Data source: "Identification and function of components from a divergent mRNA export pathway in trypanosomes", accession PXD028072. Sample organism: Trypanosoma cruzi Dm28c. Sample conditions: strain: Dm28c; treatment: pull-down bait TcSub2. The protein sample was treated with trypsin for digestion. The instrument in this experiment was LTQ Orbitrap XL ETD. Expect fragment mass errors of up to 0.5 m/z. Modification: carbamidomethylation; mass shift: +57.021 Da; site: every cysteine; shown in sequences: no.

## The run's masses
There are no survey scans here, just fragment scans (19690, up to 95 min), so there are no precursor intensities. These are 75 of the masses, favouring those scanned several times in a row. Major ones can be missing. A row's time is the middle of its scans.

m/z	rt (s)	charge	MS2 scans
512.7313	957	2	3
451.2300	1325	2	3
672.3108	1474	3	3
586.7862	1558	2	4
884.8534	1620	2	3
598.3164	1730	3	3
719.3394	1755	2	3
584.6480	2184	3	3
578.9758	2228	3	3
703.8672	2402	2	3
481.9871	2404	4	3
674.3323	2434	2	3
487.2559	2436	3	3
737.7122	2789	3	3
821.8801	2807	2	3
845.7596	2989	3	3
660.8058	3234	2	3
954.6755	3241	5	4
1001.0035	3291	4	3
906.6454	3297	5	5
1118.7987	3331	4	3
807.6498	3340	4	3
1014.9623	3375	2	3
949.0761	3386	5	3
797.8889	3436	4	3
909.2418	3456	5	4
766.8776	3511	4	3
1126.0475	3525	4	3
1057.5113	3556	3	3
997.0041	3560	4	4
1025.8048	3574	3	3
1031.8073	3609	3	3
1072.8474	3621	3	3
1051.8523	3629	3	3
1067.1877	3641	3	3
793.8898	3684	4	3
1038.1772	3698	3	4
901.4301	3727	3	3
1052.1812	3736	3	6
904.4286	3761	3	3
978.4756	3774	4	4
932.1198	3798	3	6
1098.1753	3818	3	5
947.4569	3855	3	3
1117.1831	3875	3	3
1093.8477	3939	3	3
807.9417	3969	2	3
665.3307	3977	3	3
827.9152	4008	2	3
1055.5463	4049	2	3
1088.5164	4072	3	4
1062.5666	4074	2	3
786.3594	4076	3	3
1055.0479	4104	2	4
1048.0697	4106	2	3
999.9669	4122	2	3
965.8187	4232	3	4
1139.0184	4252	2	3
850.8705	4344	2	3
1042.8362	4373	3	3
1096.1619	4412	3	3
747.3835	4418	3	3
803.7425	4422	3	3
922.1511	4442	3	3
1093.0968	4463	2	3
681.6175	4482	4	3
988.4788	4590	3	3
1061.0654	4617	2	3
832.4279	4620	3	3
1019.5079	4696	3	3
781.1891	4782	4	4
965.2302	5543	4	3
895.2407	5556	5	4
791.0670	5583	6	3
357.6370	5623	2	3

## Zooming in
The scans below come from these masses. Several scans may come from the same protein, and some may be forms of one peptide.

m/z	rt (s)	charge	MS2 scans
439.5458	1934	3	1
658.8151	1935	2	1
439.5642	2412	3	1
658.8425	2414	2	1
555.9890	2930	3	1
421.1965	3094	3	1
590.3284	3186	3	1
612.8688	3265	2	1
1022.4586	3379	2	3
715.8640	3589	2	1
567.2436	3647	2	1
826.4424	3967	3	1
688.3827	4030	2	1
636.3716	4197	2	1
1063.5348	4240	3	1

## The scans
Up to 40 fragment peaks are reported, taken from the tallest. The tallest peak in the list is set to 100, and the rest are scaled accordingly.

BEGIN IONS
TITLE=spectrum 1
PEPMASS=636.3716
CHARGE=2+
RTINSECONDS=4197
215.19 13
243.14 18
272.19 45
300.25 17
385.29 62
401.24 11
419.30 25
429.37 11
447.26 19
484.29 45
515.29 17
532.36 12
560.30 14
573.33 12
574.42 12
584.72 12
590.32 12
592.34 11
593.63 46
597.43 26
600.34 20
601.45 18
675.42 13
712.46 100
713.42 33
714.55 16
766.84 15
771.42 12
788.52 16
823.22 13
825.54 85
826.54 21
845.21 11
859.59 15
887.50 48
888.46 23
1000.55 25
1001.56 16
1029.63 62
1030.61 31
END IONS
Putative IDs:
- LEGFIDLVIPR - near certain
From: Delta-1-pyrroline-5-carboxylate synthase (TCDM_02659, V5B5L8)
Annotation: 215.19: a2; 243.14: b2; 272.19: y2 or a3; 300.25: b3; 385.29: y3; 419.30: a4; 429.37: b4-18; 447.26: b4; 484.29: y4; 515.29: y9^2+; 532.36: a5; 560.30: b5; 597.43: y5; 675.42: b6; 712.46: y6; 713.42: y6 isotope; 788.52: b7; 825.54: y7; 826.54: y7 isotope; 887.50: b8; 888.46: b8 isotope; 1000.55: b9; 1001.56: b9 isotope; 1029.63: y9; 1030.61: y9 isotope

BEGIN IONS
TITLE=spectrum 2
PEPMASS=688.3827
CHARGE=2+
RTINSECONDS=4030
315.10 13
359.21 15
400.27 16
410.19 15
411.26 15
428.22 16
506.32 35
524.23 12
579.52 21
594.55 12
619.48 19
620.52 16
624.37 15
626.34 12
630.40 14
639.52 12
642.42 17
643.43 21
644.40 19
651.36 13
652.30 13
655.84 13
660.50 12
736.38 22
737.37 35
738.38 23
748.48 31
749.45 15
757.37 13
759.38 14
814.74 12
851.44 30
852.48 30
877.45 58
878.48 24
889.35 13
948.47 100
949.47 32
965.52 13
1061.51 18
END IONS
Putative IDs:
- ISNIAEEIFALR - near certain
From: Delta-1-pyrroline-5-carboxylate synthase (TCDM_02659, V5B5L8)
Annotation: 315.10: b3; 359.21: y3; 400.27: a4; 410.19: b4-18; 411.26: b4-17; 428.22: b4; 506.32: y4; 619.48: y5; 748.48: y6; 749.45: y6 isotope; 757.37: b7; 852.48: b8-18; 877.45: y7; 878.48: y7 isotope; 948.47: y8; 949.47: y8 isotope; 1061.51: y9

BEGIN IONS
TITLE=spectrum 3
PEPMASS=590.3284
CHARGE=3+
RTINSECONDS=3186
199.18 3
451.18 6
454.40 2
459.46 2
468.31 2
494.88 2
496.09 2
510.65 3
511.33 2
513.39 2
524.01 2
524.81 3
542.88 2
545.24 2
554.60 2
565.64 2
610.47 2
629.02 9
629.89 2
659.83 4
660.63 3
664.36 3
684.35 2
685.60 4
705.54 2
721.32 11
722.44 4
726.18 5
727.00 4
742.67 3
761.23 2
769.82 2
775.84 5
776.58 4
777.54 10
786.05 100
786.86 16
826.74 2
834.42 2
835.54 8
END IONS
Putative IDs:
- VVSNLGDHLLGNVYIR - near certain
From: U2 splicing auxiliary factor (TCDM_09941, V5D4H1)
Annotation: 199.18: b2; 451.18: y3; 468.31: b9^2+; 524.81: b10^2+; 542.88: y9^2+; 629.02: y11^2+; 659.83: b13^2+; 664.36: y5; 685.60: y12^2+; 721.32: y6; 722.44: y6 isotope; 777.54: y14-17^2+; 786.05: y14^2+; 834.42: y7; 835.54: y15^2+

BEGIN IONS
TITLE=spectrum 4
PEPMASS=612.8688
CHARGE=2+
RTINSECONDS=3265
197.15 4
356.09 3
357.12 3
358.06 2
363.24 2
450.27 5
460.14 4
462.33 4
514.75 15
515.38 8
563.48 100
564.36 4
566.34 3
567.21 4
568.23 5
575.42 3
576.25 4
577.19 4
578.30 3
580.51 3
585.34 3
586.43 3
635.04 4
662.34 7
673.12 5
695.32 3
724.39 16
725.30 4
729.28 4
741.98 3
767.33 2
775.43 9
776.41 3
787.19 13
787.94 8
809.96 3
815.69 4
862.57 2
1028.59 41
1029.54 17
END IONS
Putative IDs:
- VPPGVISLVTSR - near certain
From: Delta-1-pyrroline-5-carboxylate synthase (TCDM_02659, V5B5L8)
Annotation: 197.15: b2; 363.24: y3; 450.27: b5; 462.33: y4; 514.75: y10^2+; 563.48: y11^2+ or b6; 575.42: y5; 662.34: y6; 775.43: y7; 776.41: y7 isotope; 862.57: b9; 1028.59: y10; 1029.54: y10 isotope

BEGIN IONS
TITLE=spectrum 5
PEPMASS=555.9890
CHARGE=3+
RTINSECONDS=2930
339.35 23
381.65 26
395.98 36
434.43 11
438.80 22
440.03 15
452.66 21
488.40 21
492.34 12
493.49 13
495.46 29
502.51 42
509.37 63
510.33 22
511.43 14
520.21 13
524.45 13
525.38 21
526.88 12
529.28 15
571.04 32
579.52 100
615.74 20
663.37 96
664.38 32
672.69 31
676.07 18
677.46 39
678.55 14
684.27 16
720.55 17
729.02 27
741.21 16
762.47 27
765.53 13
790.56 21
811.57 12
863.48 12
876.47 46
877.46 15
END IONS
Putative IDs:
- GKLPIPAINVNDSVTK - near certain
From: Adenosylhomocysteinase (TCDM_07587, V5B9M2)
Annotation: 339.35: b7^2+; 395.98: b8^2+; 434.43: y4; 438.80: y8^2+; 492.34: b5-17; 493.49: b10-18^2+; 495.46: y9^2+; 502.51: b10^2+; 509.37: b5; 510.33: b5 isotope; 579.52: y11^2+; 663.37: y6; 664.38: y6 isotope; 677.46: b7; 678.55: b7 isotope; 741.21: y14^2+; 762.47: y7; 790.56: b8; 876.47: y8; 877.46: y8 isotope

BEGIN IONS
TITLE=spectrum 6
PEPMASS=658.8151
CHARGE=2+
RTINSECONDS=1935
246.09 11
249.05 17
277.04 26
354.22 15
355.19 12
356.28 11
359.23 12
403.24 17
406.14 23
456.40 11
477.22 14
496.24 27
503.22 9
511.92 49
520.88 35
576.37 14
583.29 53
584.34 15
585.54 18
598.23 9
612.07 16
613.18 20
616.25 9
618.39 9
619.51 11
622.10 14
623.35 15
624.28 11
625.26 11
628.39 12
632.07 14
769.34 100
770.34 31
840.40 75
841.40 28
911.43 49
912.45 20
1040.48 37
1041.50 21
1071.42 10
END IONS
Putative IDs:
- FEEAADASHIAR - near certain
From: U2 splicing auxiliary factor (TCDM_09941, V5D4H1)
Annotation: 246.09: y2; 249.05: a2; 277.04: b2; 359.23: y3; 406.14: b3; 456.40: y9^2+; 477.22: b4; 496.24: y4; 511.92: y10-18^2+; 520.88: y10^2+; 583.29: y5; 584.34: y5 isotope; 585.54: y11^2+; 769.34: y7; 770.34: y7 isotope; 840.40: y8; 841.40: y8 isotope; 911.43: y9; 912.45: y9 isotope; 1040.48: y10; 1041.50: y10 isotope; 1071.42: b10

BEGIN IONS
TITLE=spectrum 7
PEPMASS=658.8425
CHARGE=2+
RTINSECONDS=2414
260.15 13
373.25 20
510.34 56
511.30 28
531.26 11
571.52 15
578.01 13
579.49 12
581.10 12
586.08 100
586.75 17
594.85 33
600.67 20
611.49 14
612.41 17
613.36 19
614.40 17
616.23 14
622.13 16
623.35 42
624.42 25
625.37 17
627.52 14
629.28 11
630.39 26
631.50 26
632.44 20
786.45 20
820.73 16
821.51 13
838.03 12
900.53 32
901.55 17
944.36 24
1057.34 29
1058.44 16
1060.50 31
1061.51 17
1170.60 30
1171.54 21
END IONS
Putative IDs:
- GAQCNYLHIIK - near certain
From: U2 splicing auxiliary factor (TCDM_09941, V5D4H1)
Annotation: 260.15: y2; 373.25: y3; 510.34: y4; 531.26: b5; 586.08: b10^2+; 594.85: y9^2+; 623.35: y5; 630.39: y10^2+; 786.45: y6; 900.53: y7; 901.55: y7 isotope; 944.36: b8; 1057.34: b9; 1058.44: b9 isotope; 1060.50: y8; 1061.51: y8 isotope; 1170.60: b10

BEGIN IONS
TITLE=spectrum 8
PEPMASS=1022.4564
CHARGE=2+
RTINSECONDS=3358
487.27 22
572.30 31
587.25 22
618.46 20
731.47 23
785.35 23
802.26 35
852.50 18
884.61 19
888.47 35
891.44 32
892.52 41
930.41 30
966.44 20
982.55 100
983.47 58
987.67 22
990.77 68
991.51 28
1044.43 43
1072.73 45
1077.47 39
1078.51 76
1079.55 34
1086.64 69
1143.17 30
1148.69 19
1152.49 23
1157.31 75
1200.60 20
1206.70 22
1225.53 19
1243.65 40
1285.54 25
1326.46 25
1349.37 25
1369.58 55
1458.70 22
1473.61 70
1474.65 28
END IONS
Putative IDs:
- GETEEEYQWCIEQTLK picked at isotope +1 - likely
From: Adenosylhomocysteinase (TCDM_07587, V5B9M2), if the peptide is right
Annotation: 618.46: y5; 731.47: y6; 891.44: y7; 966.44: b8; 1077.47: y8; 1152.49: b9

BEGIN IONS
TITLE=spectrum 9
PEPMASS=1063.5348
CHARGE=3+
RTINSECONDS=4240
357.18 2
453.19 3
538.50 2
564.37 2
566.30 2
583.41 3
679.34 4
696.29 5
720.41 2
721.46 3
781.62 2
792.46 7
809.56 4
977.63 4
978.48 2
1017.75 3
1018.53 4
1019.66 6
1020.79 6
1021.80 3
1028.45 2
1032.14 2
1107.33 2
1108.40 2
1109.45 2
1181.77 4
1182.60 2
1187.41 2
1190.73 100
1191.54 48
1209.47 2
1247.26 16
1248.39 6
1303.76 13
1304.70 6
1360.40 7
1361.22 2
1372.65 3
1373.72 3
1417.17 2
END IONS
Putative IDs:
- LNEIILLPELSPVTNFADACCKEDLEGK - very likely
From: U2 splicing auxiliary factor (TCDM_09941, V5D4H1)
Annotation: 357.18: b3; 453.19: b4-17; 583.41: b5; 679.34: b6-17; 696.29: b6; 781.62: a7; 792.46: b7-17; 809.56: b7; 977.63: y17^2+; 1018.53: b9-17; 1181.77: y21-18^2+; 1190.73: y21^2+; 1209.47: y10; 1247.26: y22^2+; 1303.76: y23^2+; 1360.40: y24^2+

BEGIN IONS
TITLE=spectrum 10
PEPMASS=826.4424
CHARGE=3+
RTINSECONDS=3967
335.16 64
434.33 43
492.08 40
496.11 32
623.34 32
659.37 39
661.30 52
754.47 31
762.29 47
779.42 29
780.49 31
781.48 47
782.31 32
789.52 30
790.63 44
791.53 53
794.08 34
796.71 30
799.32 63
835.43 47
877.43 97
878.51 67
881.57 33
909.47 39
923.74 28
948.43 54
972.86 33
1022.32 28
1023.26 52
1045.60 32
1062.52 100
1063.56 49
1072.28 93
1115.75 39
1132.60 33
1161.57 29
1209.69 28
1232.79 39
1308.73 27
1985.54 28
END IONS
Putative IDs:
- STFGVETIPTVIAVNADTGAVVSTK - near certain
From: Tryparedoxin (TPNI, Q8T8E0)
Annotation: 335.16: y3; 434.33: y4; 492.08: b5; 623.34: b12^2+; 661.30: y7; 762.29: y8; 835.43: b8; 877.43: y9; 948.43: y10; 972.86: b20^2+; 1022.32: b21^2+; 1062.52: y11; 1063.56: y11 isotope; 1072.28: b22^2+; 1115.75: b23^2+; 1132.60: b11; 1161.57: y12

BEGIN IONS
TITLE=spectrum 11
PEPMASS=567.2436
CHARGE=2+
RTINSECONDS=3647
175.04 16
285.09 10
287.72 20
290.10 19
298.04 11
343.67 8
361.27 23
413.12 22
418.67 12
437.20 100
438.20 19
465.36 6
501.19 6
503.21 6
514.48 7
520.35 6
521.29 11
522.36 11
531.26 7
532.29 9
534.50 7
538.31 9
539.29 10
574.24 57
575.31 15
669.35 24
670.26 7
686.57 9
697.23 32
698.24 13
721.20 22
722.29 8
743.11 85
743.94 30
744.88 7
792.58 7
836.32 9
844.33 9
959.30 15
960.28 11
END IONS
Putative IDs:
- (pyro)-QWDFHFDR - near certain
From: U2 splicing auxiliary factor (TCDM_09941, V5D4H1)
Annotation: 175.04: y1; 287.72: y4^2+; 290.10: y2; 298.04: b2; 361.27: y5^2+; 413.12: b3; 418.67: y6^2+; 437.20: y3; 438.20: y3 isotope; 574.24: y4; 575.31: y4 isotope; 697.23: b5; 698.24: b5 isotope; 721.20: y5; 722.29: y5 isotope; 836.32: y6; 844.33: b6; 959.30: b7; 960.28: b7 isotope

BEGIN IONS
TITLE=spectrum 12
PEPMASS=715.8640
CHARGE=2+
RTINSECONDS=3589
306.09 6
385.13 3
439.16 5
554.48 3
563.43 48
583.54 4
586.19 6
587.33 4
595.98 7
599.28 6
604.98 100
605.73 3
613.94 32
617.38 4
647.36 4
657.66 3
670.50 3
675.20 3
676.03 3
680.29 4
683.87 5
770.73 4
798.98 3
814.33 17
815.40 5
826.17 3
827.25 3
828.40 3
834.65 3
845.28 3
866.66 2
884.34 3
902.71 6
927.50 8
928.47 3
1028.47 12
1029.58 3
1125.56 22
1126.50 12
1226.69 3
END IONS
Putative IDs:
- GFTPTLVEFYEK - near certain
From: Tryparedoxin (TPNI, Q8T8E0)
Annotation: 306.09: b3; 385.13: b4-18; 439.16: y3; 563.43: y9^2+; 586.19: y4; 599.28: b6-18; 604.98: y10-18^2+; 613.94: y10^2+; 617.38: b6; 814.33: y6; 815.40: y6 isotope; 845.28: b8; 927.50: y7; 928.47: y7 isotope; 1028.47: y8; 1029.58: y8 isotope; 1125.56: y9; 1126.50: y9 isotope; 1226.69: y10

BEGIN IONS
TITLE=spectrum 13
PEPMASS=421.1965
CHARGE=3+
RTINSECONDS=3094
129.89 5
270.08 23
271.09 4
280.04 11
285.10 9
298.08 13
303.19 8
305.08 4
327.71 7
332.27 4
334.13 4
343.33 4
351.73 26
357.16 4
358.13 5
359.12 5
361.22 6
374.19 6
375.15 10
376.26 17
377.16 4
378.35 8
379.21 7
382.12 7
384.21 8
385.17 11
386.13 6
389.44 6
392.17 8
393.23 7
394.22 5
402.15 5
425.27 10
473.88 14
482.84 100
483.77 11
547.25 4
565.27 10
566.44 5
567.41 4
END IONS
Against scan 11, this peptide measures about 128.10 Da heavier. Recurring here: that scan's b2. Shifted by that mass, divided by the ion's charge: scan 11's y1 to 303.19 (y2 here), y3 to 565.27 (y4 here), y4^2+ to 351.73 (y5^2+ here), y5^2+ to 425.27 (y6^2+ here), y6^2+ to 482.84 (y7^2+ here).
Putative IDs:
- (pyro)-QWDFHFDRK - near certain
From: U2 splicing auxiliary factor (TCDM_09941, V5D4H1)
Annotation: 270.08: a2; 280.04: b2-18; 285.10: y2-18; 298.08: b2; 303.19: y2; 351.73: y5^2+; 385.17: a3; 425.27: y6^2+; 473.88: y7-18^2+; 482.84: y7^2+; 565.27: y4

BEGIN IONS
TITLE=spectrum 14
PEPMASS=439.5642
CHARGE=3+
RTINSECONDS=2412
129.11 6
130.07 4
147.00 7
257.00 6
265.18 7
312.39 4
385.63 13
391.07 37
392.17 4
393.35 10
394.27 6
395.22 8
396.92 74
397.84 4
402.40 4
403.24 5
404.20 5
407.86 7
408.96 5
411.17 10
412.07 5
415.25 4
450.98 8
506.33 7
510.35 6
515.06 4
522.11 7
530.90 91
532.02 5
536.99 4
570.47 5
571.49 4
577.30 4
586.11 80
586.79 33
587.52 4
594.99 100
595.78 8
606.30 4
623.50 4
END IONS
Same neutral mass as scan 7, in a different charge state and at about the same time. Shared peaks include scan 7's b10^2+, y4 and y9^2+.
Putative IDs:
- GAQCNYLHIIK - near certain
From: U2 splicing auxiliary factor (TCDM_09941, V5D4H1)
Annotation: 147.00: y1; 393.35: y6^2+; 396.92: y9^3+; 450.98: y7^2+; 510.35: y4; 530.90: y8^2+; 586.11: b10^2+; 594.99: y9^2+

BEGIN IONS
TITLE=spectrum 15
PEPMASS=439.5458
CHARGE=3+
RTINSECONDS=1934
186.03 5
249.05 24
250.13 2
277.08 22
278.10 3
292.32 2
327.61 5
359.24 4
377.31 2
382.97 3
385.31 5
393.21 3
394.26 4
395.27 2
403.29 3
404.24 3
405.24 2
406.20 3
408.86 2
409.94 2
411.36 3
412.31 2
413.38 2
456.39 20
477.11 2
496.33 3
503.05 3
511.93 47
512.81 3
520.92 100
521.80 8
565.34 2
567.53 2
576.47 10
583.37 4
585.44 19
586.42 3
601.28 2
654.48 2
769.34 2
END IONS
Same neutral mass as scan 6, at another charge and at about the same time. The peaks in common include scan 6's b3, y3, y4, y5, y7, y9^2+, y10^2+ and y11^2+.
Putative IDs:
- FEEAADASHIAR - near certain
From: U2 splicing auxiliary factor (TCDM_09941, V5D4H1)
Annotation: 249.05: a2 or y4^2+; 277.08: b2; 359.24: y3; 385.31: y7^2+; 406.20: b3; 456.39: y9^2+; 496.33: y4; 511.93: y10-18^2+; 520.92: y10^2+; 576.47: y11-18^2+; 583.37: y5; 585.44: y11^2+; 654.48: y6; 769.34: y7

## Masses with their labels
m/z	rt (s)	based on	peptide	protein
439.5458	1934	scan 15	FEEAADASHIAR	U2 splicing auxiliary factor (V5D4H1)
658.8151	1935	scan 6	FEEAADASHIAR	U2 splicing auxiliary factor (V5D4H1)
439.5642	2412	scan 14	GAQCNYLHIIK	U2 splicing auxiliary factor (V5D4H1)
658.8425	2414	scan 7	GAQCNYLHIIK	U2 splicing auxiliary factor (V5D4H1)
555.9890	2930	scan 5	GKLPIPAINVNDSVTK	Adenosylhomocysteinase (V5B9M2)
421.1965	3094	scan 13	(pyro)-QWDFHFDRK	U2 splicing auxiliary factor (V5D4H1)
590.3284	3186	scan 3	VVSNLGDHLLGNVYIR	U2 splicing auxiliary factor (V5D4H1)
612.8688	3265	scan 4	VPPGVISLVTSR	Delta-1-pyrroline-5-carboxylate synthase (V5B5L8)
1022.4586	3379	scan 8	GETEEEYQWCIEQTLK picked at isotope +1 (uncertain)	Adenosylhomocysteinase (V5B9M2), if the peptide is right
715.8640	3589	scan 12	GFTPTLVEFYEK	TPNI
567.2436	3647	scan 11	(pyro)-QWDFHFDR	U2 splicing auxiliary factor (V5D4H1)
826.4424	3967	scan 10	STFGVETIPTVIAVNADTGAVVSTK	TPNI
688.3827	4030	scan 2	ISNIAEEIFALR	Delta-1-pyrroline-5-carboxylate synthase (V5B5L8)
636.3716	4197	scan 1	LEGFIDLVIPR	Delta-1-pyrroline-5-carboxylate synthase (V5B5L8)
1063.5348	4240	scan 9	LNEIILLPELSPVTNFADACCKEDLEGK	U2 splicing auxiliary factor (V5D4H1)

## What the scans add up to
- Scans 1, 2 and 4: 3 peptides of Delta-1-pyrroline-5-carboxylate synthase (TCDM_02659, V5B5L8). These scans cover residues 49-60, 482-493 and 502-512 of its 752 residues.
- Scans 3, 6, 7, 9, 11, 13, 14 and 15: 6 peptides of U2 splicing auxiliary factor (TCDM_09941, V5D4H1). These scans cover residues 53-61, 89-116, 123-150 and 154-164 of its 233 residues.
- Scans 10 and 12: 2 peptides of Tryparedoxin (TPNI, Q8T8E0). These scans cover residues 45-56 and 102-126 of its 144 residues.